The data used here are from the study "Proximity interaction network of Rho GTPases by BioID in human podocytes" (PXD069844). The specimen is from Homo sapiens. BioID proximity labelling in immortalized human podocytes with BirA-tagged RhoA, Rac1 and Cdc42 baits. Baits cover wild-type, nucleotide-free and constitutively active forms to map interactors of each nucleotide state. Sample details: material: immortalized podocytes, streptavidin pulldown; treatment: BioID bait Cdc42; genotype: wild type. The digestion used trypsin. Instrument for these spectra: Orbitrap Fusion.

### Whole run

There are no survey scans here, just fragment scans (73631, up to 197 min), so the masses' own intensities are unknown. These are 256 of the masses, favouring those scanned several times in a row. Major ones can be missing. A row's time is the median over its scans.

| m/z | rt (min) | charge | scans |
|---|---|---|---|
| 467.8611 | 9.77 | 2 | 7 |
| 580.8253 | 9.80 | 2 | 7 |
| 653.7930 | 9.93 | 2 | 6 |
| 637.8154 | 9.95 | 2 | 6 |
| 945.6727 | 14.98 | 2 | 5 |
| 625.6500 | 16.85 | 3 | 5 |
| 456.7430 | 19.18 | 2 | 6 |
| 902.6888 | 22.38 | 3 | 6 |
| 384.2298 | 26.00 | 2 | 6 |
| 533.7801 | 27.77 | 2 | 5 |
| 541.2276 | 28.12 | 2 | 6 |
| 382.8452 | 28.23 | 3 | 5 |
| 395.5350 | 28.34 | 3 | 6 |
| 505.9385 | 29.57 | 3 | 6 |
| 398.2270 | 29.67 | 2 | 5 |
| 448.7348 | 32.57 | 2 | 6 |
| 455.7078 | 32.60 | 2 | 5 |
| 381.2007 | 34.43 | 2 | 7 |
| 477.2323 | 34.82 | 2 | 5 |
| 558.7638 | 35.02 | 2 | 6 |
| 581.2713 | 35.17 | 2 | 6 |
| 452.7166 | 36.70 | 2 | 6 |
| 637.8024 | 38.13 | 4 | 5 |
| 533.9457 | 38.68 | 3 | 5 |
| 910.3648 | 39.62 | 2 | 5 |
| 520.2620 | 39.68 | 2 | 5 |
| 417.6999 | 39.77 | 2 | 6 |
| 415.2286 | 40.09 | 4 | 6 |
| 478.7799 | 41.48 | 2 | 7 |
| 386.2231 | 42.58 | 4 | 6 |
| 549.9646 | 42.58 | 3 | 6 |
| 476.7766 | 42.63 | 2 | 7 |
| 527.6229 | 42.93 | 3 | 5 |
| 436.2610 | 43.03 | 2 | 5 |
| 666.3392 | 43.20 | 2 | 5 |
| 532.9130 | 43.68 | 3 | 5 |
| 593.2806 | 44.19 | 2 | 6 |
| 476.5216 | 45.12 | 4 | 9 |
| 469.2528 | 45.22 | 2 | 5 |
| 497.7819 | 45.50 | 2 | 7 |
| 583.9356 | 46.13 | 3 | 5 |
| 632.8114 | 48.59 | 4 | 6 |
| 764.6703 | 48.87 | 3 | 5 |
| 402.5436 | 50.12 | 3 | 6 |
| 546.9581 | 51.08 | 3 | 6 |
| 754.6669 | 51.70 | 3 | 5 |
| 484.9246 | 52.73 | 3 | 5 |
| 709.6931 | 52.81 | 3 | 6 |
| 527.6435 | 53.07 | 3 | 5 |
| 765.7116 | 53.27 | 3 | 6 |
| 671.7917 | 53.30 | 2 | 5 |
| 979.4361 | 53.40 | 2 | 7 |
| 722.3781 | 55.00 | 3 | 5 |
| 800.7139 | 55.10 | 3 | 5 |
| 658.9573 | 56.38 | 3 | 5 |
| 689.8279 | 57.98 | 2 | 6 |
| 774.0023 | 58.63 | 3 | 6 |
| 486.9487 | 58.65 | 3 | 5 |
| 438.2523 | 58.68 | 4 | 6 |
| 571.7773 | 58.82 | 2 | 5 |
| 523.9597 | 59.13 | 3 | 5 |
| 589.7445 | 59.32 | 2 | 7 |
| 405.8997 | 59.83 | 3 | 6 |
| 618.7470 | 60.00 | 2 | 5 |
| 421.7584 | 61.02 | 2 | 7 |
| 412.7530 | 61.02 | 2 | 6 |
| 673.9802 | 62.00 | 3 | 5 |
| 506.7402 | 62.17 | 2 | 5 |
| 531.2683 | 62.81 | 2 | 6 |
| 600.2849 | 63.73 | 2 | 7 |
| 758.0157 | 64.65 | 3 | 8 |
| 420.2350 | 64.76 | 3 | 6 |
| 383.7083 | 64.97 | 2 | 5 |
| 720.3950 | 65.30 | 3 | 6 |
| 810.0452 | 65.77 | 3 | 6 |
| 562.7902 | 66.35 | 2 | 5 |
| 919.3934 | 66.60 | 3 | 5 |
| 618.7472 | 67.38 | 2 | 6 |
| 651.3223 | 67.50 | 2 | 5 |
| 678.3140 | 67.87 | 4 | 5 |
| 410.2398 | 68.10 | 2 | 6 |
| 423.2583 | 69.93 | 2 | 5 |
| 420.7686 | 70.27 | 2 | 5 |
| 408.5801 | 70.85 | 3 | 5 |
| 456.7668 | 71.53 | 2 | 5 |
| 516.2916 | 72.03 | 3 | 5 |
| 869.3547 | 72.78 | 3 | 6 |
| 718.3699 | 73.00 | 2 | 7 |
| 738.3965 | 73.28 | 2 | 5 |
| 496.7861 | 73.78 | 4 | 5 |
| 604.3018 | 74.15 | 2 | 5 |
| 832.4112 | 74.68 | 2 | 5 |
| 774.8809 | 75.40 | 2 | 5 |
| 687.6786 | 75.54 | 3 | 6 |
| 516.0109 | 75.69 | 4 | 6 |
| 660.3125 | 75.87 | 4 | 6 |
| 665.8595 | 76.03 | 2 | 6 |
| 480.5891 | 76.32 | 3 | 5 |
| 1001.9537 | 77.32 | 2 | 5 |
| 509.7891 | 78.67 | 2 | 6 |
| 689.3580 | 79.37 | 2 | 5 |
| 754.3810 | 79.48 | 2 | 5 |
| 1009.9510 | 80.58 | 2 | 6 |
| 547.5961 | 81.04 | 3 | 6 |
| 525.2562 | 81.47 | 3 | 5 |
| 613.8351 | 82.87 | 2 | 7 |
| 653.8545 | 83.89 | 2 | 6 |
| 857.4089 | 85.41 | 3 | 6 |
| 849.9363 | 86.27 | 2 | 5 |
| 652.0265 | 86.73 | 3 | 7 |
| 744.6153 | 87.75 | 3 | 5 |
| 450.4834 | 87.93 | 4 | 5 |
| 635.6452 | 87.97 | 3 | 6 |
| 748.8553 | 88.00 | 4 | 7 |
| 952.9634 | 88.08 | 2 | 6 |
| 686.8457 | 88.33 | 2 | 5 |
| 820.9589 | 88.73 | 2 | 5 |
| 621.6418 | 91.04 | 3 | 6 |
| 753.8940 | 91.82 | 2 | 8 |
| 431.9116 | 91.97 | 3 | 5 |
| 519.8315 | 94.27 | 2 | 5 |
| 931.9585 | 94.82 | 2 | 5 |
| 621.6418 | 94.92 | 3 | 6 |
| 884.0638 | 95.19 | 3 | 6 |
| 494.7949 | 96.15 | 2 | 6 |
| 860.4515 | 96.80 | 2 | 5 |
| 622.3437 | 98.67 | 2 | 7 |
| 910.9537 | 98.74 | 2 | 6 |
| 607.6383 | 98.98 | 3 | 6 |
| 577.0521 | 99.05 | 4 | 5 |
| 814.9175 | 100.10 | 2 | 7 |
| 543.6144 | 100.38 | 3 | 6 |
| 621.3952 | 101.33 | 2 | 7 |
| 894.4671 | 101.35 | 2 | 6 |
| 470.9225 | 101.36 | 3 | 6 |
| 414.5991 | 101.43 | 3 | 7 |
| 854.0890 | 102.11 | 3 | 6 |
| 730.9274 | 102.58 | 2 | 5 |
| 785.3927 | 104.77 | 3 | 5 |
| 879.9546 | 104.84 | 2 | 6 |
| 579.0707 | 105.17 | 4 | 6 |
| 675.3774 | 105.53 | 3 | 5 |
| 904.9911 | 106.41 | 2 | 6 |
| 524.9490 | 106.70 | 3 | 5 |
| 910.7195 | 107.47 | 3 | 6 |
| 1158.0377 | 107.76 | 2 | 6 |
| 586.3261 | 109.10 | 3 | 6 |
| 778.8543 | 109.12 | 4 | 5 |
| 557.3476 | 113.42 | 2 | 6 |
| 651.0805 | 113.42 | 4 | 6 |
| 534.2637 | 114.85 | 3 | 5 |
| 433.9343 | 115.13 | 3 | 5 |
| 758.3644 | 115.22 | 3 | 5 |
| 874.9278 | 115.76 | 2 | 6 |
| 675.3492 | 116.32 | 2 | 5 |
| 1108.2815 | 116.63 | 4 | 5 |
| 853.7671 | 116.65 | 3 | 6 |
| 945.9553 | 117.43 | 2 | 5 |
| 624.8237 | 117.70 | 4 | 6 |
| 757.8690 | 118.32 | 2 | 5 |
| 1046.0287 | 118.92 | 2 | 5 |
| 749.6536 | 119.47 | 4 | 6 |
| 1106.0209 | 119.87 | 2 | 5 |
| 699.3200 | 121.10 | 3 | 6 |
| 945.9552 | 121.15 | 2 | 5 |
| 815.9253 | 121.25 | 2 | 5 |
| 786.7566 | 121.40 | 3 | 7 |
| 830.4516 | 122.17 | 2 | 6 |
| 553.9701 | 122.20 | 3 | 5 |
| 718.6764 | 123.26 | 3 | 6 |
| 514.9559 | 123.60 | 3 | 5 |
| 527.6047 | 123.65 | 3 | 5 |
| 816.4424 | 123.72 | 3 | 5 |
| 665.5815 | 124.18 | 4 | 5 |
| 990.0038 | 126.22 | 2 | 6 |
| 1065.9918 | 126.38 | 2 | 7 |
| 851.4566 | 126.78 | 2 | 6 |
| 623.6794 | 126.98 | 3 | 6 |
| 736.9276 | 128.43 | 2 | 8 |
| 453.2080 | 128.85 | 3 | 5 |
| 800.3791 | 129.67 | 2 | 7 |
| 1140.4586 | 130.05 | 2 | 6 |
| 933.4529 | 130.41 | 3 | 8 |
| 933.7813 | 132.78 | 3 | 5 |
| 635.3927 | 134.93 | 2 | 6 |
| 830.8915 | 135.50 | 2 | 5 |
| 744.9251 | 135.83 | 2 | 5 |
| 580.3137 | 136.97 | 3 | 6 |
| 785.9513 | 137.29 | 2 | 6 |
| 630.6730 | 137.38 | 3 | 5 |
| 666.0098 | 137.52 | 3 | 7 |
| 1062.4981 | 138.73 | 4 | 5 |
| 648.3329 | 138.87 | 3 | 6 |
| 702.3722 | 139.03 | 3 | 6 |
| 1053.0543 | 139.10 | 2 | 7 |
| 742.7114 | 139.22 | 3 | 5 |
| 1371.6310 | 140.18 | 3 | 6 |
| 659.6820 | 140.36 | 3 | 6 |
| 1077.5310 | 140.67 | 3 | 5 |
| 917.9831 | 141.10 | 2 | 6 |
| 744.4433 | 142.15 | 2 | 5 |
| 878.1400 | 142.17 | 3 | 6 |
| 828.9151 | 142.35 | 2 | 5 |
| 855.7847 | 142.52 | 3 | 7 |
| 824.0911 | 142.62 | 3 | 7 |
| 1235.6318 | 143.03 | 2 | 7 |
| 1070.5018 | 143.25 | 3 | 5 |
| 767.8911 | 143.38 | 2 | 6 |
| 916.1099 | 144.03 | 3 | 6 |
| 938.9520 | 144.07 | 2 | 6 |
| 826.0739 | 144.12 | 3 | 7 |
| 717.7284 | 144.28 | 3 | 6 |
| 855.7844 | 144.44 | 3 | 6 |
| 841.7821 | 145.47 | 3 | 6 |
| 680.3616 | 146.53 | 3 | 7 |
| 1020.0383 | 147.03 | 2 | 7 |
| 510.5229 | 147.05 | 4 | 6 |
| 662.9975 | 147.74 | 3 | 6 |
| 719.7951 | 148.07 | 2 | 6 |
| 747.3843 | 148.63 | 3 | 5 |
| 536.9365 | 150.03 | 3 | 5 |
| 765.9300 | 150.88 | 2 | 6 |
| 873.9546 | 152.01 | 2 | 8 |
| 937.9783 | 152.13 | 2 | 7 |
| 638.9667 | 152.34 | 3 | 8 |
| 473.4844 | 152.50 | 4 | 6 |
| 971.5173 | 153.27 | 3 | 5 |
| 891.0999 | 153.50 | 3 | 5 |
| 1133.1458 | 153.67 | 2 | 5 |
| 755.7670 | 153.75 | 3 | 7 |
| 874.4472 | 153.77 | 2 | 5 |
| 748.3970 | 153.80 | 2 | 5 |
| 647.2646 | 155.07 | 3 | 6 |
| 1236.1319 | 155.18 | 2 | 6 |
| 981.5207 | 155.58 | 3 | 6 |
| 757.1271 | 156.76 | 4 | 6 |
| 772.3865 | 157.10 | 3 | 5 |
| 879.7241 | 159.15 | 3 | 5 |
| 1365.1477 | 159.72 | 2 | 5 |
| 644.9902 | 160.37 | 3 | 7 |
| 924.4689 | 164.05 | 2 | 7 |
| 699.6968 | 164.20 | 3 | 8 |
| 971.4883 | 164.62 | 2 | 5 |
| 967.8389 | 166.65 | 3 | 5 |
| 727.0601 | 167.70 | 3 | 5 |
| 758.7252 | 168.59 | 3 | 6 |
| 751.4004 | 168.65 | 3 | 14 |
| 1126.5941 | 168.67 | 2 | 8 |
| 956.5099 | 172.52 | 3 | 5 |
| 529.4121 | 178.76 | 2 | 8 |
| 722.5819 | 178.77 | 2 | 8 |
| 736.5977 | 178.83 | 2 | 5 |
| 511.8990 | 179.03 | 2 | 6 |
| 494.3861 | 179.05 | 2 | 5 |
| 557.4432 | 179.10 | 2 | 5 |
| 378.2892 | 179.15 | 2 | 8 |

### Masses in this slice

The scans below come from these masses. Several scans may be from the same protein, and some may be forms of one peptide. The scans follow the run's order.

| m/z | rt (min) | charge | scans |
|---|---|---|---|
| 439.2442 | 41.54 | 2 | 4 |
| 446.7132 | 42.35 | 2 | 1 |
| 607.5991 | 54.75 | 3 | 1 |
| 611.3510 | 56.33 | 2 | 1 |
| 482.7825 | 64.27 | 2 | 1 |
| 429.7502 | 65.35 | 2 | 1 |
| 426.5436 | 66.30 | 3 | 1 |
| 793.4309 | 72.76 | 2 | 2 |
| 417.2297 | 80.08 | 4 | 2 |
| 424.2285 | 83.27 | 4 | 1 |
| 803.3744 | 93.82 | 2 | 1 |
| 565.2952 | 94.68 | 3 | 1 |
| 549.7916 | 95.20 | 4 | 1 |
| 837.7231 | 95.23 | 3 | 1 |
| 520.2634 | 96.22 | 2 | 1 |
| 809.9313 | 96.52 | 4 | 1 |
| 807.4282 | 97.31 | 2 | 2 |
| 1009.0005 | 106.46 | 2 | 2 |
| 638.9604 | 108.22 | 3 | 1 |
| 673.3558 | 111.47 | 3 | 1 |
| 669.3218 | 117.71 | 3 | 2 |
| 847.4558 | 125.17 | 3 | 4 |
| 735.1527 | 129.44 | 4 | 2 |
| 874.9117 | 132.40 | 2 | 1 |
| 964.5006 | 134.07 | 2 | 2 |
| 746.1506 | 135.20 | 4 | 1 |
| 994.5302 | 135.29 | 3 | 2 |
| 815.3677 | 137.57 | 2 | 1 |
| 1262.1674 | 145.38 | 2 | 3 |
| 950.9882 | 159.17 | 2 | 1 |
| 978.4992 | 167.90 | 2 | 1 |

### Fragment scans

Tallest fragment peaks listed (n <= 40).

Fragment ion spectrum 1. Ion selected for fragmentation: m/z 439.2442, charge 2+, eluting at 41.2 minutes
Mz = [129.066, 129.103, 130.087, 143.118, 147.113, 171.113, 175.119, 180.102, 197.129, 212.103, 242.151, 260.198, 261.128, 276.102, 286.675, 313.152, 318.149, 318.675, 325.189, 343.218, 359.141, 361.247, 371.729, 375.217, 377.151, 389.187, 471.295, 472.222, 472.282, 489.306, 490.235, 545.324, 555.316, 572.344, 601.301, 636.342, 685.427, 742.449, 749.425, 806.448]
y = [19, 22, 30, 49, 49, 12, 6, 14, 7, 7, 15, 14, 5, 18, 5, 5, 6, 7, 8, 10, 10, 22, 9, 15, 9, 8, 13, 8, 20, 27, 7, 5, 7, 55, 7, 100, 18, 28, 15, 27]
Fragment annotation:
147.11: y1 +K
260.20: y2 +L
361.25: y3 +T
489.31: y4 +Q
749.43: y6 +M[+15.9949]L
375.22: y6++
276.10: b2 +QM[+15.9949]
389.19: b3 +L
129.10: y1-H2O
130.09: y1-NH3
471.30: y4-H2O
472.28: y4-NH3
685.43: y6-CH4SO
343.22: y6-CH4SO++
212.10: b2-CH4SO
325.19: b3-CH4SO
490.24: int M[+15.9949]LQT
ID: QM[+15.9949]LQTLK
Assignment confidence: 99%
Protein: FSD1-like protein (FSD1L, Q9BXM9)

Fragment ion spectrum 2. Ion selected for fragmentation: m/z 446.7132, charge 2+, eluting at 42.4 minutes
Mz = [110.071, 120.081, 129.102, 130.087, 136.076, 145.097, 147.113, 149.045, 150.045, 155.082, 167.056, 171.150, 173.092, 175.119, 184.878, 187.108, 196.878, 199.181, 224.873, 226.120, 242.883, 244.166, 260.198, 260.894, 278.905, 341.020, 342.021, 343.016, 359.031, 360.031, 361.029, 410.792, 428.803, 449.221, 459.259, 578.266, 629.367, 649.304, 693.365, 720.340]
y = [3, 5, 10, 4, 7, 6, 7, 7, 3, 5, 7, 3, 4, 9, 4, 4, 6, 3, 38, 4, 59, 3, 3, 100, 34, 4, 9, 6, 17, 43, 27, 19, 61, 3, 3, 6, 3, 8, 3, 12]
Fragment annotation:
175.12: y1 +R
449.22: y3 +C[+58.0055]L
578.27: y4 +E
649.30: y5 +A
720.34: y6 +A
173.09: b2 +AT
155.08: b2-H2O
226.12: b3-H2O
145.10: a2
ID: ATAAEC[+58.0055]LR
Assignment confidence: 90%
Protein: SRSF protein kinase 1 (SRPK1, Q96SB4)

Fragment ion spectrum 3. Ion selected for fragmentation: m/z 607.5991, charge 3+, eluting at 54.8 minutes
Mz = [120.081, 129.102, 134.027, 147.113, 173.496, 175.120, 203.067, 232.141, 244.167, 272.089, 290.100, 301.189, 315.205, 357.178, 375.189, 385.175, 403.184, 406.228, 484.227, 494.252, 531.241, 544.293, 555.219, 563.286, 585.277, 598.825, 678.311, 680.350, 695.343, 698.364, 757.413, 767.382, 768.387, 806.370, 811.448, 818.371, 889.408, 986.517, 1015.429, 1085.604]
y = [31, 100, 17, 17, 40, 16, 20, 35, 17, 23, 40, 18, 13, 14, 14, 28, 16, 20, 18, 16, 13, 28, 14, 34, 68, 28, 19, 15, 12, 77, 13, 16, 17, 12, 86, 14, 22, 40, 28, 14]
Fragment annotation:
147.11: y1 +K
244.17: y2 +P
680.35: y5 +FC[+58.0055]K
767.38: y6 +S
1015.43: y8 +SC[+58.0055]
531.24: b5
678.31: b6 +F
806.37: b7 +Q
129.10: y1-H2O
375.19: y6-H2O++
120.08: imm F
ID: KEEGSFQSC[+58.0055]SFC[+58.0055]KPK
Assignment confidence: 99%
Protein: Gremlin-1 (GREM1, O60565)
Likely interfering peptide: SDSILLTHDGR (2+), giving y1 175.12, b2 203.07, y2 232.14, b3 290.10, b4 403.18, y4 484.23, y5 585.28, y6 698.36, y7 811.45

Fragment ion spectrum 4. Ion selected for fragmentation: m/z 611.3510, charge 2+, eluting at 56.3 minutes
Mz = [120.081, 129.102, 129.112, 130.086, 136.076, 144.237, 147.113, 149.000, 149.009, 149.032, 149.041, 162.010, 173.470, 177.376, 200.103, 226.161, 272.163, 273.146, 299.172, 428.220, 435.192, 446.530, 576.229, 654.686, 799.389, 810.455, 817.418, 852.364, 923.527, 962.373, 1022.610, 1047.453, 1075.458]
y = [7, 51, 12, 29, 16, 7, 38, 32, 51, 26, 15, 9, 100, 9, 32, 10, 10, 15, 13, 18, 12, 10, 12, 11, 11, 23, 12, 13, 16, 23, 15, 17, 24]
Fragment annotation:
147.11: y1 +K
810.46: y7
923.53: y8 +L
1022.61: y9 +V
200.10: b2 +AQ
299.17: b3 +V
129.10: y1-H2O
130.09: y1-NH3
817.42: b8-NH3
ID: AQVLGHVEQLK
Assignment confidence: 90%
Protein: Pleckstrin homology-like domain family B member 1 (PHLDB1, Q86UU1)

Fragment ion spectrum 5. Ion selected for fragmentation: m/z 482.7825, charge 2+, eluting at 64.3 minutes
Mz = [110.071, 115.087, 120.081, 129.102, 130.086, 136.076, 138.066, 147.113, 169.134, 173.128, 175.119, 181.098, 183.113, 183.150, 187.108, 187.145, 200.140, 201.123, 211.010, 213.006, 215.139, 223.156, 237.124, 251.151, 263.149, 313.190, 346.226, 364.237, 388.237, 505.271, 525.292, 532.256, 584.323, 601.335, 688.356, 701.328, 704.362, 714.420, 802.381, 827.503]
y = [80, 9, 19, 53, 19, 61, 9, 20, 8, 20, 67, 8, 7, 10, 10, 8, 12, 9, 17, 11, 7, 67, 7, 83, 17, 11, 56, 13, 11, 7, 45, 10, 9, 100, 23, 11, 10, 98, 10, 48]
Fragment annotation:
175.12: y1 +R
601.34: y5
714.42: y6 +L
827.50: y7 +L
251.15: b2 +HL
364.24: b3 +L
346.23: b3-H2O
223.16: a2
187.15: int LT-CO
215.14: int LT
110.07: imm H
ID: HLLPLTDR
Assignment confidence: 95%
Protein: Integrin beta-5 (ITGB5, P18084)

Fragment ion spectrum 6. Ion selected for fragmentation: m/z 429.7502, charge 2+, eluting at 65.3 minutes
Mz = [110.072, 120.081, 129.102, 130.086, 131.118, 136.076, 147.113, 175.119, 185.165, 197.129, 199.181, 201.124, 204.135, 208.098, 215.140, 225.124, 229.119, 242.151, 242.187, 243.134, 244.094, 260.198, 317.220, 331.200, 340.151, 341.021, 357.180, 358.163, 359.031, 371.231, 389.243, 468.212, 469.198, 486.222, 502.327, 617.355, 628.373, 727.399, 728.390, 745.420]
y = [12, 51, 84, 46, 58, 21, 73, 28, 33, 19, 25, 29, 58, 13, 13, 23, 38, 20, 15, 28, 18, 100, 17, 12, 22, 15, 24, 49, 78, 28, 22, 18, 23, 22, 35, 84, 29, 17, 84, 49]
Fragment annotation:
147.11: y1 +K
260.20: y2 +L
389.24: y3 +E
502.33: y4 +L
617.36: y5 +D
745.42: y6 +Q
242.15: b2 +LQ
357.18: b3 +D
129.10: y1-H2O
130.09: y1-NH3
242.19: y2-H2O
371.23: y3-H2O
727.40: y6-H2O
728.39: y6-NH3
225.12: b2-NH3
340.15: b3-NH3
201.12: int DL-CO
215.14: int LE-CO
229.12: int DL
243.13: int LE
244.09: int QD
358.16: int DLE
486.22: int QDLE
ID: LQDLELK
Assignment confidence: 95%
Protein: Vigilin (HDLBP, Q00341) (or a close relative)

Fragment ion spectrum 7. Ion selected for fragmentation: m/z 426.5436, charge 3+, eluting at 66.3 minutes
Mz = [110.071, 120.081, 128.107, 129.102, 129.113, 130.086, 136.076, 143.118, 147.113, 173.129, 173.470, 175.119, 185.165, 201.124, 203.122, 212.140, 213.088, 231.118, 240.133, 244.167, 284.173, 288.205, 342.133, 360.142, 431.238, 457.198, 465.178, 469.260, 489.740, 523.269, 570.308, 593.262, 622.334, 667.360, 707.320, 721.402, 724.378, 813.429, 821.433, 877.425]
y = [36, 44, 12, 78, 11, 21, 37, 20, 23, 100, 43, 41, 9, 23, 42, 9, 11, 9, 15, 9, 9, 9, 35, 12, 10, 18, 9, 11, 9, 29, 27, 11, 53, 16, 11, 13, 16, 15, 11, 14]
Fragment annotation:
175.12: y1 +R
469.26: y3 +FF
570.31: y4 +T
667.36: y5 +P
724.38: y6 +G
821.43: y7 +P
360.14: b3 +[+27.9949]-HHG
457.20: b4 +P
342.13: b3-H2O
593.26: b6-H2O
110.07: imm H
120.08: imm F
129.11: imm R
ID: [+27.9949]-HHGPPGPTFFR
Assignment confidence: 85%
Protein: Leucine zipper putative tumor suppressor 2 (LZTS2, Q9BRK4)

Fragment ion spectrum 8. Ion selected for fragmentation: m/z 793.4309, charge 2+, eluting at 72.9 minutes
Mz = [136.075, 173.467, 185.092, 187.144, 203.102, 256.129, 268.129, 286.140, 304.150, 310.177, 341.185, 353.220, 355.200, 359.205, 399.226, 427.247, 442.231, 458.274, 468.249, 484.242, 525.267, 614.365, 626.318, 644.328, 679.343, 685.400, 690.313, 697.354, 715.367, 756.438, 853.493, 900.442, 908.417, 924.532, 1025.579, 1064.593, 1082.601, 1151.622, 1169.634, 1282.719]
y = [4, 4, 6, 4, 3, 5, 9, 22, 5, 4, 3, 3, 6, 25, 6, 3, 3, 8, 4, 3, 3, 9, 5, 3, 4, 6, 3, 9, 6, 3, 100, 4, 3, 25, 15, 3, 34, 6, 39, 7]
Fragment annotation:
359.21: y3 +PSR
458.27: y4 +V
614.37: y6 +GV
685.40: y7 +A
756.44: y8 +A
853.49: y9 +P
427.25: y9++
924.53: y10 +A
1025.58: y11 +T
1082.60: y12 +G
1169.63: y13 +S
1282.72: y14 +L
203.10: b2 +TT
304.15: b3 +T
1064.59: y12-H2O
1151.62: y13-H2O
185.09: b2-H2O
286.14: b3-H2O
399.23: b4-H2O
644.33: b7-H2O
715.37: b8-H2O
341.19: int TAPA
353.22: int GVVP
ID: TTTLSGTAPAAGVVPSR
Assignment confidence: 99%
Protein: Microtubule-associated protein 4 (MAP4, P27816)

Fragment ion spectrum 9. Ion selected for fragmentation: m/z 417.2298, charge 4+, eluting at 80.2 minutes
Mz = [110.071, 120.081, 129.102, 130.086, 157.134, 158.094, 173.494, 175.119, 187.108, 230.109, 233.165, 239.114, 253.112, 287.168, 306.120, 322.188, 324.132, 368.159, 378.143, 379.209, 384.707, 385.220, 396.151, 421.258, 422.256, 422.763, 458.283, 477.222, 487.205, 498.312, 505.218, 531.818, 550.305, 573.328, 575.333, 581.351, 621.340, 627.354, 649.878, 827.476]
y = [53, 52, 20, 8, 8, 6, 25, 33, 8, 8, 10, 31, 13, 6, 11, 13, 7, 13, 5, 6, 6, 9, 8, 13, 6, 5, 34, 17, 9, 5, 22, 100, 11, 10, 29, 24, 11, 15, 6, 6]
Fragment annotation:
175.12: y1 +R
322.19: y2 +F
379.21: y3 +G
575.33: y5 +PV
422.76: y7++ +LR
458.28: y8++ +A
531.82: y9++ +F
581.35: y10++ +V
649.88: y11++ +H
239.11: b2 +HT
368.16: b3 +E
505.22: b4 +H
253.11: b4++
158.09: y1-NH3
487.21: b4-H2O
477.22: a4
110.07: imm H
120.08: imm F
ID: HTEHVFALRPVGFR
Assignment confidence: 99%
Protein: Integrin beta-5 (ITGB5, P18084)

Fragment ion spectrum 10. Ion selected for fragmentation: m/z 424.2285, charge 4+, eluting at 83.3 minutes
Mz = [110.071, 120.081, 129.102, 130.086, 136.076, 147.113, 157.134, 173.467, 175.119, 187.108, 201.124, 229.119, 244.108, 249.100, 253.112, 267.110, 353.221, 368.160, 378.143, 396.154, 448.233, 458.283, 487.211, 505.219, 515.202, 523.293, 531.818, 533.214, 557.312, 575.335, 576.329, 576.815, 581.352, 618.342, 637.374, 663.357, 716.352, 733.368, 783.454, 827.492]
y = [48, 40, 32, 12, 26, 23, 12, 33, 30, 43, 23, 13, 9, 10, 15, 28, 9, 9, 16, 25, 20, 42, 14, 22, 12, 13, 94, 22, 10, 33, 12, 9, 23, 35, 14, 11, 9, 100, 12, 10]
Against scan 9, the neutral mass is about 27.99 Da heavier. The peaks in common include that scan's y1, y5, y8++, y9++ and y10++. Moved by the same mass: that scan's b2 to 267.11, b3 to 396.15, b4 to 533.21.
Fragment annotation:
175.12: y1 +R
575.34: y5
458.28: y8++ +ALR
531.82: y9++ +F
581.35: y10++ +V
267.11: b2 +[+27.9949]-HT
396.15: b3 +E
533.21: b4 +H
827.49: y7-NH3
249.10: b2-H2O
378.14: b3-H2O
515.20: b4-H2O
368.16: a3
505.22: a4
110.07: imm H
120.08: imm F
ID: [+27.9949]-HTEHVFALRPVGFR
Assignment confidence: 75%
Lower-ranked matches: HT[+27.9949]EHVFALRPVGFR (prob. 10%)
The doubt is over which residue is modified.
Protein: Integrin beta-5 (ITGB5, P18084)

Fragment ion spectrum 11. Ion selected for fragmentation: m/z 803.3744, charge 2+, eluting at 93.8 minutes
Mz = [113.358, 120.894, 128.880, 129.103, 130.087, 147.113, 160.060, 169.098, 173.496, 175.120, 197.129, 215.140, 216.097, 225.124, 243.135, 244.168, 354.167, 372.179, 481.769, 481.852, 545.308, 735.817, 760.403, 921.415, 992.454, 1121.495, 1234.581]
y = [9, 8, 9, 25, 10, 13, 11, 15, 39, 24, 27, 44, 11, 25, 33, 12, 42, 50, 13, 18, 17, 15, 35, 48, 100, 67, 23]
Fragment annotation:
175.12: y1 +R
545.31: y4 +ELQ
760.40: y6 +SQ
921.42: y7 +C[+58.0055]
992.45: y8 +A
1121.50: y9 +E
1234.58: y10 +L
243.14: b2 +EL
372.18: b3 +E
225.12: b2-H2O
354.17: b3-H2O
215.14: a2
216.10: int SQ
ID: ELELEAC[+58.0055]SQELQR
Assignment confidence: 99%
Protein: Leucine zipper putative tumor suppressor 2 (LZTS2, Q9BRK4)

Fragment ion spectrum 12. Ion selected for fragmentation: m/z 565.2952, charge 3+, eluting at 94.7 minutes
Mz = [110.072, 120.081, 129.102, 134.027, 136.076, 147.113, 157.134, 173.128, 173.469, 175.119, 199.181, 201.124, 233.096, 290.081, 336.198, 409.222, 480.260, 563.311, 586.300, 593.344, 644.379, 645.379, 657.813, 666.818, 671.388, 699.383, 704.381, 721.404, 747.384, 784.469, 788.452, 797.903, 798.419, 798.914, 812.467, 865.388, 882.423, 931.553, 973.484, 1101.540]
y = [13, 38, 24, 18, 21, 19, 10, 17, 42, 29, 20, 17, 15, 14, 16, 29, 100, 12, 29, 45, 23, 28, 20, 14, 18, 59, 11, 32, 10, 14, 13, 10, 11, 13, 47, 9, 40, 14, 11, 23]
Fragment annotation:
175.12: y1 +R
409.22: y3 +YA
480.26: y4 +A
593.34: y5 +I
721.40: y6 +Q
882.42: y7 +C[+58.0055]
747.38: y12++
797.90: y13++ +T
201.12: b2 +VT
586.30: b5 +NRD
699.38: b6 +I
812.47: b7 +I
973.48: b8 +C[+58.0055]
1101.54: b9 +Q
704.38: y6-NH3
865.39: y7-NH3
173.13: a2
671.39: a6
784.47: a7
290.08: int C[+58.0055]Q
136.08: imm Y
ID: VTNRDIIC[+58.0055]QIAYAR
Assignment confidence: 99%
Protein: Large ribosomal subunit protein uL18 (RPL5, P46777)

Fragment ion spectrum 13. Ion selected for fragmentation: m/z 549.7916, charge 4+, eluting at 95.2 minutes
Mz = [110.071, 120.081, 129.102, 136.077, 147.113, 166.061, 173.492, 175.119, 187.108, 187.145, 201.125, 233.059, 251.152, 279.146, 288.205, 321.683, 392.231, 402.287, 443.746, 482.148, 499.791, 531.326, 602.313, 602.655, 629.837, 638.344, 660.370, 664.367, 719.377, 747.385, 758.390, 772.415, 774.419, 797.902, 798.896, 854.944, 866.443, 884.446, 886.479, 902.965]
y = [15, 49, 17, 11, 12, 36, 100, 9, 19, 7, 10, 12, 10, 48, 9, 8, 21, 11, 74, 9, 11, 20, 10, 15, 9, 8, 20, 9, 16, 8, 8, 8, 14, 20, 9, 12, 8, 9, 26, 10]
Fragment annotation:
147.11: y1 +K
402.29: y3 +VR
531.33: y4 +E
660.37: y5 +E
774.42: y6 +N
797.90: y13++
902.97: y15++ +PL
602.31: y15+++
166.06: b1 +[+27.9949]-H
279.15: b2 +L
392.23: b3 +L
638.34: b11++
129.10: y1-H2O
321.68: y5-H2O++
251.15: a2
110.07: imm H
120.08: imm F
ID: [+27.9949]-HLLPLTDRVDSFNEEVRK
Assignment confidence: 85%
Protein: Integrin beta-5 (ITGB5, P18084)

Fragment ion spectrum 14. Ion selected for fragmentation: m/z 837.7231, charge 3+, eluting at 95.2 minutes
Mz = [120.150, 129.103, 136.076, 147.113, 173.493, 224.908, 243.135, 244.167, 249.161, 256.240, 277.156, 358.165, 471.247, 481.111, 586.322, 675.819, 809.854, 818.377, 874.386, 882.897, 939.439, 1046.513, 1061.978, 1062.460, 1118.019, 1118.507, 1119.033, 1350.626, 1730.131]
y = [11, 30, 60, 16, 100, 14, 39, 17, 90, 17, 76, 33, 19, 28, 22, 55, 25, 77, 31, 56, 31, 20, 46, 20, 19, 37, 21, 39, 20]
Fragment annotation:
147.11: y1 +K
1350.63: y13
675.82: y13++
818.38: y17++
882.90: y18++ +E
939.44: y19++ +L
1118.02: y22++ +LDE
277.16: b2 +LY
1061.98: b21++
129.10: y1-H2O
809.85: y17-NH3++
874.39: y18-NH3++
249.16: a2
243.14: int EL
358.17: int LDE
471.25: int LDEL
136.08: imm Y
ID: LYLDELEGGGNPGASC[+58.0055]KDTSGEIK
Assignment confidence: 90%
Protein: Golgi-associated PDZ and coiled-coil motif-containing protein (GOPC, Q9HD26)

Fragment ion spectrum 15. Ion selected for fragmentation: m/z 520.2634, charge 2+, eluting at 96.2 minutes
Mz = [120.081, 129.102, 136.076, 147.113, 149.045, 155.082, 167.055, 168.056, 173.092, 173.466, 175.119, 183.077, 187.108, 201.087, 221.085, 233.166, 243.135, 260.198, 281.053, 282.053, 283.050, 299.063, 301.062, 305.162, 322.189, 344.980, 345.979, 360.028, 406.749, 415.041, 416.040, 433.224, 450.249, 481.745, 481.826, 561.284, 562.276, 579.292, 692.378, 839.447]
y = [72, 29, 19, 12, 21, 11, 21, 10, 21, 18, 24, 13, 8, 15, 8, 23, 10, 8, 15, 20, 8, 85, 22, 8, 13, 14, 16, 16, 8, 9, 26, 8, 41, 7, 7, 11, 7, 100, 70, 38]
Fragment annotation:
175.12: y1 +R
322.19: y2 +F
450.25: y3 +Q
579.29: y4 +E
692.38: y5 +L
839.45: y6 +F
201.09: b2 +EA
305.16: y2-NH3
433.22: y3-NH3
561.28: y4-H2O
183.08: b2-H2O
173.09: a2
243.14: int LE
120.08: imm F
ID: EAFLEQFR
Assignment confidence: 99%
Protein: Tubulin gamma-1 chain (TUBG1, P23258)

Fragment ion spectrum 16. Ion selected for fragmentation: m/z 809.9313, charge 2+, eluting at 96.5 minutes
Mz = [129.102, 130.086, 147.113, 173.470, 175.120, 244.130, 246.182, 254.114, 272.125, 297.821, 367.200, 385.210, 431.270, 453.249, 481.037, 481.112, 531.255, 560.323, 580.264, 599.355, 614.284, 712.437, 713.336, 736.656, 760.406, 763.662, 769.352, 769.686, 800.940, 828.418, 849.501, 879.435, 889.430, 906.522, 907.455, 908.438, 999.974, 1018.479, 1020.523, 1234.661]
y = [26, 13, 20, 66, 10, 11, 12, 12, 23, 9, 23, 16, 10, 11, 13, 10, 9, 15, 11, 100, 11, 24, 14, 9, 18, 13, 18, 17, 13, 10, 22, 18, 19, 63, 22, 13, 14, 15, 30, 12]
Fragment annotation:
147.11: y1 +K
246.18: y2 +V
431.27: y5 +GGA
599.36: y7 +PA
712.44: y8 +L
849.50: y9 +H
906.52: y10 +G
560.32: y12++ +NV
1234.66: y13 +D
272.13: b3 +[+27.9949]-VGS
385.21: b4 +L
614.28: b6 +DN
1020.52: b10
129.10: y1-H2O
130.09: y1-NH3
254.11: b3-H2O
367.20: b4-H2O
889.43: b9-H2O
244.13: a3
800.94: parent-H2O++
453.25: int PAGGAV
ID: [+27.9949]-VGSLDNVGHLPAGGAVK
Assignment confidence: 70%
Lower-ranked matches: VGS[+27.9949]LDNVGHLPAGGAVK (prob. 20%)
The doubt is over which residue is modified.
Protein: Microtubule-associated protein 4 (MAP4, P27816)

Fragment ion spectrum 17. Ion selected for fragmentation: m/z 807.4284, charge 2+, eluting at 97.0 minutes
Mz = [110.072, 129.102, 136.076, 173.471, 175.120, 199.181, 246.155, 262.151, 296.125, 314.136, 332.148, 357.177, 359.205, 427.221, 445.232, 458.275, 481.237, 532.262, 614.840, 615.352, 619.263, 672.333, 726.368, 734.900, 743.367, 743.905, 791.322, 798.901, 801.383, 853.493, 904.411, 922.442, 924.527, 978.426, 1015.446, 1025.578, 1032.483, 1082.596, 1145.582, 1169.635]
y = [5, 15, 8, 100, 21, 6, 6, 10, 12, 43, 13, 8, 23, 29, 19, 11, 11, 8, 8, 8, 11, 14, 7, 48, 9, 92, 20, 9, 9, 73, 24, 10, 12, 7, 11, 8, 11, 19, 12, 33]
Against scan 8, the neutral mass is about 28.00 Da heavier. Shared peaks include scan 8's y3, y4, y9, y10, y11, y12 and y13. Moved by the same mass: that scan's b3 to 332.15.
Fragment annotation:
175.12: y1 +R
262.15: y2 +S
359.21: y3 +P
458.28: y4 +V
853.49: y9
924.53: y10 +A
1025.58: y11 +T
1082.60: y12 +G
1169.64: y13 +S
332.15: b3 +[+27.9949]-TTT
445.23: b4 +L
532.26: b5 +S
314.14: b3-H2O
427.22: b4-H2O
743.37: b8-H2O
ID: [+27.9949]-TTTLSGTAPAAGVVPSR
Assignment confidence: 80%
Protein: Microtubule-associated protein 4 (MAP4, P27816), if the peptide is right

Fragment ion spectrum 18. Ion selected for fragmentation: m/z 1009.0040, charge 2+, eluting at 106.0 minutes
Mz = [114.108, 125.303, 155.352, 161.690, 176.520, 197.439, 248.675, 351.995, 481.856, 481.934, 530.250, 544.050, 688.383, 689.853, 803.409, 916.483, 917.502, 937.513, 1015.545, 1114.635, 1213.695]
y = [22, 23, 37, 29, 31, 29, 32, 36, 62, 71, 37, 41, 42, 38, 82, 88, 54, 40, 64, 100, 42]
Fragment annotation:
688.38: y6
803.41: y7 +D
916.48: y8 +L
1015.55: y9 +V
1114.64: y10 +V
1213.70: y11 +V
ID: LTQNADC[+58.0055]VVVLDNTALNR
Assignment confidence: 90%
Protein: Tubulin gamma-1 chain (TUBG1, P23258) (or a close relative)

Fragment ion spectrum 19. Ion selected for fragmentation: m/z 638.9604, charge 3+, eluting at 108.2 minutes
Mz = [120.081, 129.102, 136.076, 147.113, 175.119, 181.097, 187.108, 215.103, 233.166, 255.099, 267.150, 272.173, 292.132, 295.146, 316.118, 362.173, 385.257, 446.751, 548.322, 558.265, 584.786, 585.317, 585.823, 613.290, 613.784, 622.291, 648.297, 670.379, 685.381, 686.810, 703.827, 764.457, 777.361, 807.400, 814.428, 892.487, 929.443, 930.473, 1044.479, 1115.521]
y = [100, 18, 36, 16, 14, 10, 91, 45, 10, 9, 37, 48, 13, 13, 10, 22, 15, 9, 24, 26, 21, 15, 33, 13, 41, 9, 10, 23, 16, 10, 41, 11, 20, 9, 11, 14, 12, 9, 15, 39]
Fragment annotation:
175.12: y1 +R
272.17: y2 +P
385.26: y3 +I
548.32: y4 +Y
685.38: y5 +H
814.43: y6 +E
929.44: y7 +D
1044.48: y8 +D
1115.52: y9 +A
558.27: y9++
622.29: y10++ +Q
703.83: y11++ +Y
777.36: y12++ +F
215.10: b2 +DV
362.17: b3 +F
613.29: y10-H2O++
613.78: y10-NH3++
187.11: a2
267.15: int FF-CO
292.13: int YQ
295.15: int FF
120.08: imm F
136.08: imm Y
ID: DVFFYQADDEHYIPR
Assignment confidence: 99%
Protein: Tubulin gamma-1 chain (TUBG1, P23258) (or a close relative)

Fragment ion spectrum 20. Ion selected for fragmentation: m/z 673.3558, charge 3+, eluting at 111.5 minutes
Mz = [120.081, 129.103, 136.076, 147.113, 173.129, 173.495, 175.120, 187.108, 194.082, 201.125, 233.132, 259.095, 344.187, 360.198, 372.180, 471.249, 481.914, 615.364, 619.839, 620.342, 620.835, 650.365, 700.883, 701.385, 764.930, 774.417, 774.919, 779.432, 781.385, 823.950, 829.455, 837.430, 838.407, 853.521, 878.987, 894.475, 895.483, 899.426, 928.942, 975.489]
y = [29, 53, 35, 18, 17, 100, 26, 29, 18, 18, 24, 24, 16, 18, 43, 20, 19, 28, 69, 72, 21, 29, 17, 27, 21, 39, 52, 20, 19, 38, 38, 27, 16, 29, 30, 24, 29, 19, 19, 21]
Fragment annotation:
175.12: y1 +R
615.36: y6
650.37: y12++
700.88: y13++ +T
774.42: y14++ +F
823.95: y15++ +V
259.10: b2 +[+27.9949]-TE
372.18: b3 +I
471.25: b4 +V
837.43: b15++
344.19: a3
120.08: imm F
701.39: y13++ isotope
774.92: y14++ isotope
ID: [+27.9949]-TEIVFTGEKEQLAQAVAR
Assignment confidence: 30%
Lower-ranked matches: T[+27.9949]EIVFTGEKEQLAQAVAR (prob. 5%)
The doubt is over which residue is modified.
Protein: Vigilin (HDLBP, Q00341), if the peptide is right

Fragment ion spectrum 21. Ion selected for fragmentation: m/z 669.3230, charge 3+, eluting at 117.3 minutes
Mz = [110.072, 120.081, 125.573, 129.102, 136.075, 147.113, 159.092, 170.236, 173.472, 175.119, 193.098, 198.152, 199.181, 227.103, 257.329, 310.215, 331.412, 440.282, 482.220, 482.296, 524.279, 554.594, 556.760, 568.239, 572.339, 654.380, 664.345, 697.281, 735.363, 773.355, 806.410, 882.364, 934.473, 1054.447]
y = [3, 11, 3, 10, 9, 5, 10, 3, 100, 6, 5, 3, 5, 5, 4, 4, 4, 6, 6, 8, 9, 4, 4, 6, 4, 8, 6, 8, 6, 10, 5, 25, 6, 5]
Fragment annotation:
147.11: y1 +K
664.35: y5
735.36: y6 +A
806.41: y7 +A
934.47: y8 +Q
524.28: y9++ +L
129.10: y1-H2O
120.08: imm F
ID: DAPEGGFDAVLQAAVC[+58.0055]KEK
Assignment confidence: 90%
Protein: Integrin beta-5 (ITGB5, P18084)

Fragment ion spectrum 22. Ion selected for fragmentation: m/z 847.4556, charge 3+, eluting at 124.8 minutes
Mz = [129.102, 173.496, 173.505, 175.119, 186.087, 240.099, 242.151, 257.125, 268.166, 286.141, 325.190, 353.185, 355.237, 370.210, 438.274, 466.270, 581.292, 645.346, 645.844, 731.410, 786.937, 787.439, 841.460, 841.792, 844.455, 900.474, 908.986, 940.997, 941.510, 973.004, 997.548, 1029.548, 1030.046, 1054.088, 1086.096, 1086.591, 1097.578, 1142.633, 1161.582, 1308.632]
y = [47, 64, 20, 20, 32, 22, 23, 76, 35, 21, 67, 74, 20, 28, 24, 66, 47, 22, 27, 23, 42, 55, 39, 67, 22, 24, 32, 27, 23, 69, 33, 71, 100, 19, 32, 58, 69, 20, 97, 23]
Fragment annotation:
175.12: y1 +R
731.41: y7
1161.58: y10 +PWM[+15.9949]
581.29: y10++
645.35: y11++ +K
786.94: y14++ +GII
844.46: y15++ +D
973.00: y17++ +EQ
1029.55: y18++ +L
1086.10: y19++ +L
1142.63: y20++ +L
186.09: b2 +QG
257.13: b3 +A
370.21: b4 +L
1097.58: y10-CH4SO
997.55: y18-CH4SO++
1054.09: y19-CH4SO++
240.10: b3-NH3
353.19: b4-NH3
466.27: b5-NH3
841.46: parent-H2O+++
841.79: parent-NH3+++
242.15: int GAL
286.14: int DGI
355.24: int GALL
645.84: y11++ isotope
787.44: y14++ isotope
1030.05: y18++ isotope
1086.59: y19++ isotope
ID: QGALLLEQDGIIKPWM[+15.9949]GGEISLR
Assignment confidence: 99%
Protein: Bifunctional ligase/repressor BirA (birA, P06709, Escherichia coli), a common contaminant

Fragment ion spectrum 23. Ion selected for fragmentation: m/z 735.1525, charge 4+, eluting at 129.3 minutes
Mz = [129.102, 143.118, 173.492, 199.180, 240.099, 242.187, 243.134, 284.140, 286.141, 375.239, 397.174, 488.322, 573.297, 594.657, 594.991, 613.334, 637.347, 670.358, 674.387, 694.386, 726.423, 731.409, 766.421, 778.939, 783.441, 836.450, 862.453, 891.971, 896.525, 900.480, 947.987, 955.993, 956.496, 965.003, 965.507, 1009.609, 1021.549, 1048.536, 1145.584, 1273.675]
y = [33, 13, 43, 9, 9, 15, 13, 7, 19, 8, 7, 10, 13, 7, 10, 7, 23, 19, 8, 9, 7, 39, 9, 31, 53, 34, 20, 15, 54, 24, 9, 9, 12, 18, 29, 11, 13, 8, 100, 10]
Fragment annotation:
375.24: y3 +SLR
488.32: y4 +I
674.39: y6 +GE
731.41: y7 +G
862.45: y8 +M
1048.54: y9 +W
1145.58: y10 +P
573.30: y10++
1273.68: y11 +K
637.35: y11++
778.94: y14++ +GII
836.45: y15++ +D
900.48: y16++ +Q
965.00: y17++ +E
1021.55: y18++ +L
286.14: b3 +GID
670.36: b7
783.44: b8 +L
896.53: b9 +L
1009.61: b10 +L
891.97: y16-NH3++
955.99: y17-H2O++
956.50: y17-NH3++
766.42: b8-NH3
143.12: a2
242.19: int IK
243.13: int LE
284.14: int PW
965.51: y17++ isotope
ID: GIDKQGALLLEQDGIIKPWMGGEISLR
Assignment confidence: 99%
Protein: Bifunctional ligase/repressor BirA (birA, P06709, Escherichia coli), a common contaminant

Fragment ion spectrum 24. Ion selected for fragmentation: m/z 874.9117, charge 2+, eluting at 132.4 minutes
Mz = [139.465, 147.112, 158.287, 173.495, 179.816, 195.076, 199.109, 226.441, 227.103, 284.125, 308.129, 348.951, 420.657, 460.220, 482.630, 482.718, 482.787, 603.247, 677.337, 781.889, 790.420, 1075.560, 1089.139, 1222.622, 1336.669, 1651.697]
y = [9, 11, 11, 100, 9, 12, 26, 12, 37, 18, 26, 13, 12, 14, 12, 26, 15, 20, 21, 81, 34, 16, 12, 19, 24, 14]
Fragment annotation:
147.11: y1 +K
308.13: y2 +C[+58.0055]
677.34: y6
790.42: y7 +L
1075.56: y10 +DAV
1222.62: y11 +F
1336.67: y13 +GG
781.89: y15++ +PE
284.13: b3 +DAP
199.11: int PE-CO
227.10: int PE
603.25: int PEGGFD
ID: DAPEGGFDAVLQAAVC[+58.0055]K
Assignment confidence: 99%
Protein: Integrin beta-5 (ITGB5, P18084)

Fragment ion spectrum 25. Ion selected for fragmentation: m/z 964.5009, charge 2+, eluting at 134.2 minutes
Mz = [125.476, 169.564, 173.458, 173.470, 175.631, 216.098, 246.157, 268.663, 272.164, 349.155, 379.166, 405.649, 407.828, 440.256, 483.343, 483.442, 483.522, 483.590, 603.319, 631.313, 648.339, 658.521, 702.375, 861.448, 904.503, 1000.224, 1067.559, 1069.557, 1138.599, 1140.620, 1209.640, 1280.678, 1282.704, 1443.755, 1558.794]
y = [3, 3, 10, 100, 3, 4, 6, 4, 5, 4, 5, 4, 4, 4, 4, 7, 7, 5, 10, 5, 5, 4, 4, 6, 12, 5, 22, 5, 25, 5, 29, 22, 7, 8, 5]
Fragment annotation:
246.16: y2 +AR
904.50: y8
1067.56: y9 +Y
1138.60: y10 +A
1209.64: y11 +A
1280.68: y12 +A
1443.76: y13 +Y
648.34: b6
861.45: b9 +AAA
631.31: b6-NH3
272.16: int GLT
349.16: int NYA
379.17: int TNY
ID: VGLTNYAAAYC[+58.0055]TGLLLAR
Assignment confidence: 90%
Protein: Large ribosomal subunit protein uL18 (RPL5, P46777)

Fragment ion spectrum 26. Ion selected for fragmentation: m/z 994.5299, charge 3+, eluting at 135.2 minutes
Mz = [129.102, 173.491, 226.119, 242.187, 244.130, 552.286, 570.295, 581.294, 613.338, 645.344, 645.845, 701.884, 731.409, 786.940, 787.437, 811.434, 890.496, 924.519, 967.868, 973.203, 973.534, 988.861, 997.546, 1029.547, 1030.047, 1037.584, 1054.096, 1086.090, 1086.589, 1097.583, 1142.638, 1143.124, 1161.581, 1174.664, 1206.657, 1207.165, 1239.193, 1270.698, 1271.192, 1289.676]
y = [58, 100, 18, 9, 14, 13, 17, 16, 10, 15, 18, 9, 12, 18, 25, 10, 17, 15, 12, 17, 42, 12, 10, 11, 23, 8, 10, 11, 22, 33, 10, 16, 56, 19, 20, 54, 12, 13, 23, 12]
Fragment annotation:
731.41: y7
1161.58: y10 +PWM[+15.9949]
581.29: y10++
1289.68: y11 +K
645.34: y11++
701.88: y12++ +I
786.94: y14++ +GI
1029.55: y18++
1086.09: y19++ +L
1142.64: y20++ +L
1206.66: y22++ +GA
1270.70: y23++ +Q
570.30: b5
811.43: b8 +GAL
924.52: b9 +L
1097.58: y10-CH4SO
997.55: y18-CH4SO++
1054.10: y19-CH4SO++
1174.66: y22-CH4SO++
552.29: b5-H2O
973.20: parent-CH4SO+++
988.86: parent-NH3+++
645.85: y11++ isotope
787.44: y14++ isotope
973.53: parent-CH4SO+++ isotope
1030.05: y18++ isotope
1086.59: y19++ isotope
1207.17: y22++ isotope
1271.19: y23++ isotope
ID: [+27.9949]-GIDKQGALLLEQDGIIKPWM[+15.9949]GGEISLR
Assignment confidence: 40%
Protein: Bifunctional ligase/repressor BirA (birA, P06709, Escherichia coli), a common contaminant, if the peptide is right

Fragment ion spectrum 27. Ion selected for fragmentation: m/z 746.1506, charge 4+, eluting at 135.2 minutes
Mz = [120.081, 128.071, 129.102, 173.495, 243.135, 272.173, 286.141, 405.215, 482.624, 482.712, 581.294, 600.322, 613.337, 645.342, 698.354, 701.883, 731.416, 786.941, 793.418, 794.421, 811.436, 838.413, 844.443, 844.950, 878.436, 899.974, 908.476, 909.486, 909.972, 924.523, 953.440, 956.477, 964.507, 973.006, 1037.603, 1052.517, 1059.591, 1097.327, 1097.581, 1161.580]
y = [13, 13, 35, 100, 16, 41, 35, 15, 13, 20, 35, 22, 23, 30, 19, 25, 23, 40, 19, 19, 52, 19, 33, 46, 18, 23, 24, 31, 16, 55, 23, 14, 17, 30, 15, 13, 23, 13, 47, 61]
Against scan 22, this peptide measures about 441.23 Da heavier. The peaks in common include that scan's y7, y10, y10++, y11++, y14++, y15++ and y17++. Moved by the same mass: that scan's b3 to 698.35 (b7 here), b4 to 811.44 (b8 here).
Fragment annotation:
731.42: y7
878.44: y8 +M[+15.9949]
1161.58: y10 +PW
581.29: y10++
645.34: y11++ +K
701.88: y12++ +I
786.94: y14++ +GI
844.44: y15++ +D
908.48: y16++ +Q
973.01: y17++ +E
698.35: b7
811.44: b8 +L
924.52: b9 +L
1037.60: b10 +L
1097.58: y10-CH4SO
899.97: y16-NH3++
964.51: y17-NH3++
793.42: b8-H2O
794.42: b8-NH3
286.14: a3
243.14: int LE
844.95: y15++ isotope
ID: [+27.9949]-GIDKQGALLLEQDGIIKPWM[+15.9949]GGEISLR
Assignment confidence: 80%
Lower-ranked matches: GIDK[+27.9949]QGALLLEQDGIIKPWM[+15.9949]GGEISLR (prob. 10%)
The doubt is over which residue is modified.
Protein: Bifunctional ligase/repressor BirA (birA, P06709, Escherichia coli), a common contaminant

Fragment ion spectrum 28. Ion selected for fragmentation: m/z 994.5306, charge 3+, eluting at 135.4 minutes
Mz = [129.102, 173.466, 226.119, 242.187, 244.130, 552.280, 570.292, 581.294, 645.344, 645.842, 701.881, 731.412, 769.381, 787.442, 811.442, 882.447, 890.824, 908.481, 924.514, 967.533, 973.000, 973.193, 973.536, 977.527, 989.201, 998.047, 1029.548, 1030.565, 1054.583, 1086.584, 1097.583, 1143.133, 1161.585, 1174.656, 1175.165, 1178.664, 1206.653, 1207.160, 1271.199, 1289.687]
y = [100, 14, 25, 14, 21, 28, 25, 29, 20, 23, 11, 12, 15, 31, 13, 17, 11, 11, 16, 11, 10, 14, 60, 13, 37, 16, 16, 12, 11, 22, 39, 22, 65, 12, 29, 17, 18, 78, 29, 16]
Fragment annotation:
731.41: y7
1161.59: y10 +PWM[+15.9949]
581.29: y10++
1289.69: y11 +K
645.34: y11++
701.88: y12++ +I
908.48: y16++
973.00: y17++ +E
1029.55: y18++ +L
1206.65: y22++
570.29: b5
811.44: b8 +GAL
924.51: b9 +L
1097.58: y10-CH4SO
1174.66: y22-CH4SO++
552.28: b5-H2O
645.84: y11++ isotope
1175.17: y22-CH4SO++ isotope
ID: [+27.9949]-GIDKQGALLLEQDGIIKPWM[+15.9949]GGEISLR
Assignment confidence: 35%
Protein: Bifunctional ligase/repressor BirA (birA, P06709, Escherichia coli), a common contaminant, if the peptide is right

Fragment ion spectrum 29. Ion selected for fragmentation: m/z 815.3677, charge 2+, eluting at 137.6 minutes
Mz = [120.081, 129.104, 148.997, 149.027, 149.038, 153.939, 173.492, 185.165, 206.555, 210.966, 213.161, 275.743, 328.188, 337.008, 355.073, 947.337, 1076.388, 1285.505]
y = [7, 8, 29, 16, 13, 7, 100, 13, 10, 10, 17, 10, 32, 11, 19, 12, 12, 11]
Fragment annotation:
947.34: y6
1076.39: y7 +E
213.16: b2 +VL
328.19: b3 +D
1285.51: y9-NH3
185.17: a2
ID: VLDILEDYC[+58.0055]M[+15.9949]WR
Assignment confidence: 90%
Protein: SWI/SNF-related matrix-associated actin-dependent regulator of chromatin subfamily A member 5 (SMARCA5, O60264)

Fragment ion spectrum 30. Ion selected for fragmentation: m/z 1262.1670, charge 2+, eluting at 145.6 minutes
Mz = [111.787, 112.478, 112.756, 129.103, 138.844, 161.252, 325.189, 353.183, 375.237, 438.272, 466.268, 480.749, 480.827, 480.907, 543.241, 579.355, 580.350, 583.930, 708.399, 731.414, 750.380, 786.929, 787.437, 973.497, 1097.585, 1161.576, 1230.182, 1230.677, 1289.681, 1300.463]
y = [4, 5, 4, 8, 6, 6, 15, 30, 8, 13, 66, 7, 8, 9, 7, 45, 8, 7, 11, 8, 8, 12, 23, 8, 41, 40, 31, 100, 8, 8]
Compared with scan 22, the neutral mass is about 17.03 Da lighter. Shared peaks include that scan's y7, y10 and y14++. Moved by the same mass: scan 22's b4 to 353.18.
Fragment annotation:
375.24: y3 +SLR
731.41: y7
1161.58: y10 +PWM[+15.9949]
1289.68: y11 +K
786.93: y14++ +GII
353.18: b4
466.27: b5 +L
579.36: b6 +L
708.40: b7 +E
1097.59: y10-CH4SO
325.19: a4
438.27: a5
1230.18: parent-CH4SO++
ID: [-17.0265]-QGALLLEQDGIIKPWM[+15.9949]GGEISLR
Assignment confidence: 90%
Protein: Bifunctional ligase/repressor BirA (birA, P06709, Escherichia coli), a common contaminant

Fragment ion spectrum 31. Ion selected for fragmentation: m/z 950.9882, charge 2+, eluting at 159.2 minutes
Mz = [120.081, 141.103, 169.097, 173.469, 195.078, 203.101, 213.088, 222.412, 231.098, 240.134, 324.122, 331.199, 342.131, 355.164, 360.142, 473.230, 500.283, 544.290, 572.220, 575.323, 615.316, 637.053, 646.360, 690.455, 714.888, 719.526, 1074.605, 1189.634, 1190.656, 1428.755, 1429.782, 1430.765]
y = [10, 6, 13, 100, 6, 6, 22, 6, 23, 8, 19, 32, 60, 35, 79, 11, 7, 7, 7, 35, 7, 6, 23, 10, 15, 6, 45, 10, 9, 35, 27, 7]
Fragment annotation:
331.20: y3 +PSK
575.32: y5 +PF
646.36: y6 +A
1074.61: y10
1189.63: y11 +D
1428.76: y14 +PAA
714.89: y14++
231.10: b2 +[+27.9949]-TT
360.14: b3 +E
473.23: b4 +L
213.09: b2-H2O
342.13: b3-H2O
203.10: a2
141.10: int PA-CO
169.10: int PA
240.13: int PAA
355.16: int PAAD
120.08: imm F
ID: [+27.9949]-TTELPAADPFALAPFPSK
Assignment confidence: 35%
Protein: Uncharacterized protein FLJ45252 (Q6ZSR9), if the peptide is right

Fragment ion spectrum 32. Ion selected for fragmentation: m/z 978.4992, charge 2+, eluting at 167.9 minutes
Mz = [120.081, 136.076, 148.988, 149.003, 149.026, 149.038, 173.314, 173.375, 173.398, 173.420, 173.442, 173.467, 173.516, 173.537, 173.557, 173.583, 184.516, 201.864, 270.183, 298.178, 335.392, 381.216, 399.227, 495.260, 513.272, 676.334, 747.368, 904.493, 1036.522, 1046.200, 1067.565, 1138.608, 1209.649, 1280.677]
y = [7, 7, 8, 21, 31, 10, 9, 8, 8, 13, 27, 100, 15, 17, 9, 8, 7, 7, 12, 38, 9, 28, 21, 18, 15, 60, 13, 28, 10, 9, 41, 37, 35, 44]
Fragment annotation:
904.49: y8
1067.57: y9 +Y
1138.61: y10 +A
1209.65: y11 +A
1280.68: y12 +A
298.18: b3 +[+27.9949]-VGL
399.23: b4 +T
513.27: b5 +N
676.33: b6 +Y
747.37: b7 +A
381.22: b4-H2O
495.26: b5-H2O
270.18: a3
136.08: imm Y
ID: [+27.9949]-VGLTNYAAAYC[+58.0055]TGLLLAR
Assignment confidence: 40%
Protein: Large ribosomal subunit protein uL18 (RPL5, P46777), if the peptide is right

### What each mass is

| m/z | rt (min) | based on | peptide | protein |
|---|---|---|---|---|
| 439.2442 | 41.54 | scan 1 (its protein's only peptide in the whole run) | QM[+15.9949]LQTLK | FSD1L (rests on one peptide) |
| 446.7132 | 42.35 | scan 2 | ATAAEC[+58.0055]LR | SRPK1 |
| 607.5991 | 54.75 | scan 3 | KEEGSFQSC[+58.0055]SFC[+58.0055]KPK | GREM1 |
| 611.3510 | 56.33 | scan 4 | AQVLGHVEQLK | PHLDB1 |
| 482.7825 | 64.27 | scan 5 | HLLPLTDR | ITGB5 |
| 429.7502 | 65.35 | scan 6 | LQDLELK | HDLBP (or a close relative) |
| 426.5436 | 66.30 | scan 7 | [+27.9949]-HHGPPGPTFFR | LZTS2 |
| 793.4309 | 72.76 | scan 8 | TTTLSGTAPAAGVVPSR | MAP4 |
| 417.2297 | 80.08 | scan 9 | HTEHVFALRPVGFR | ITGB5 |
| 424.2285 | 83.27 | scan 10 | [+27.9949]-HTEHVFALRPVGFR (site uncertain) | ITGB5 |
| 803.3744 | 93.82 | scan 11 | ELELEAC[+58.0055]SQELQR | LZTS2 |
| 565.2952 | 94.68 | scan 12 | VTNRDIIC[+58.0055]QIAYAR | RPL5 |
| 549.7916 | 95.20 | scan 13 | [+27.9949]-HLLPLTDRVDSFNEEVRK | ITGB5 |
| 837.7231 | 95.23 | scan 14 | LYLDELEGGGNPGASC[+58.0055]KDTSGEIK | GOPC |
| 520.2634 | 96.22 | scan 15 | EAFLEQFR | TUBG1 |
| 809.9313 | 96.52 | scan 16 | [+27.9949]-VGSLDNVGHLPAGGAVK (site uncertain) | MAP4 |
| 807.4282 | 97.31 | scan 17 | [+27.9949]-TTTLSGTAPAAGVVPSR (uncertain) | MAP4, if the peptide is right |
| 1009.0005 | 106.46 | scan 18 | LTQNADC[+58.0055]VVVLDNTALNR | TUBG1 (or a close relative) |
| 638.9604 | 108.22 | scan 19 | DVFFYQADDEHYIPR | TUBG1 (or a close relative) |
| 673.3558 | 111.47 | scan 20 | [+27.9949]-TEIVFTGEKEQLAQAVAR (only a guess) | HDLBP, if the peptide is right |
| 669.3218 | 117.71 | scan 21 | DAPEGGFDAVLQAAVC[+58.0055]KEK | ITGB5 |
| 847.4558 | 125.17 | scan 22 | QGALLLEQDGIIKPWM[+15.9949]GGEISLR | birA of Escherichia coli, a contaminant |
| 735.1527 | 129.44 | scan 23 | GIDKQGALLLEQDGIIKPWMGGEISLR | birA of Escherichia coli, a contaminant |
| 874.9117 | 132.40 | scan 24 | DAPEGGFDAVLQAAVC[+58.0055]K | ITGB5 |
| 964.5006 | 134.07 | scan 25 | VGLTNYAAAYC[+58.0055]TGLLLAR | RPL5 |
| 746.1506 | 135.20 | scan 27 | [+27.9949]-GIDKQGALLLEQDGIIKPWM[+15.9949]GGEISLR (site uncertain) | birA of Escherichia coli, a contaminant |
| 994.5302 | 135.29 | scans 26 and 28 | [+27.9949]-GIDKQGALLLEQDGIIKPWM[+15.9949]GGEISLR (only a guess) | birA of Escherichia coli, a contaminant, if the peptide is right |
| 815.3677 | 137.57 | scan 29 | VLDILEDYC[+58.0055]M[+15.9949]WR | SMARCA5 |
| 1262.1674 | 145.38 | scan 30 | [-17.0265]-QGALLLEQDGIIKPWM[+15.9949]GGEISLR | birA of Escherichia coli, a contaminant |
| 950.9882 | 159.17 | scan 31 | [+27.9949]-TTELPAADPFALAPFPSK (only a guess) | Uncharacterized protein FLJ45252 (Q6ZSR9), if the peptide is right |
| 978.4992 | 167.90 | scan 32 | [+27.9949]-VGLTNYAAAYC[+58.0055]TGLLLAR (only a guess) | RPL5, if the peptide is right |

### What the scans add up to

- Scans 5, 9, 10, 13, 21 and 24: 5 peptides of Integrin beta-5 (ITGB5, P18084). These scans cover residues 219-236, 244-262 and 437-450 of its 799 residues.
- Scans 7 and 11: 2 peptides of Leucine zipper putative tumor suppressor 2 (LZTS2, Q9BRK4). These scans cover residues 47-57 and 503-515 of its 669 residues.
- Scans 8 and 16: 2 peptides of Microtubule-associated protein 4 (MAP4, P27816). These scans cover residues 872-888 and 1071-1087 of its 1152 residues. Scan 17 may belong here too.
- Scans 12 and 25: 2 peptides of Large ribosomal subunit protein uL18 (RPL5, P46777). These scans cover residues 55-68 and 90-107 of its 297 residues. Scan 32 may belong here too.
- Scans 15, 18 and 19: 3 peptides of Tubulin gamma-1 chain (TUBG1, P23258). These scans cover residues 49-63, 195-212 and 402-409 of its 451 residues. 2 of the peptides could also come from a close relative.
- Scans 22, 23, 27 and 30: 2 peptides of Bifunctional ligase/repressor BirA (birA, P06709, Escherichia coli), a common contaminant. These scans cover residues 291-317 of its 321 residues. Scans 26 and 28 may belong here too.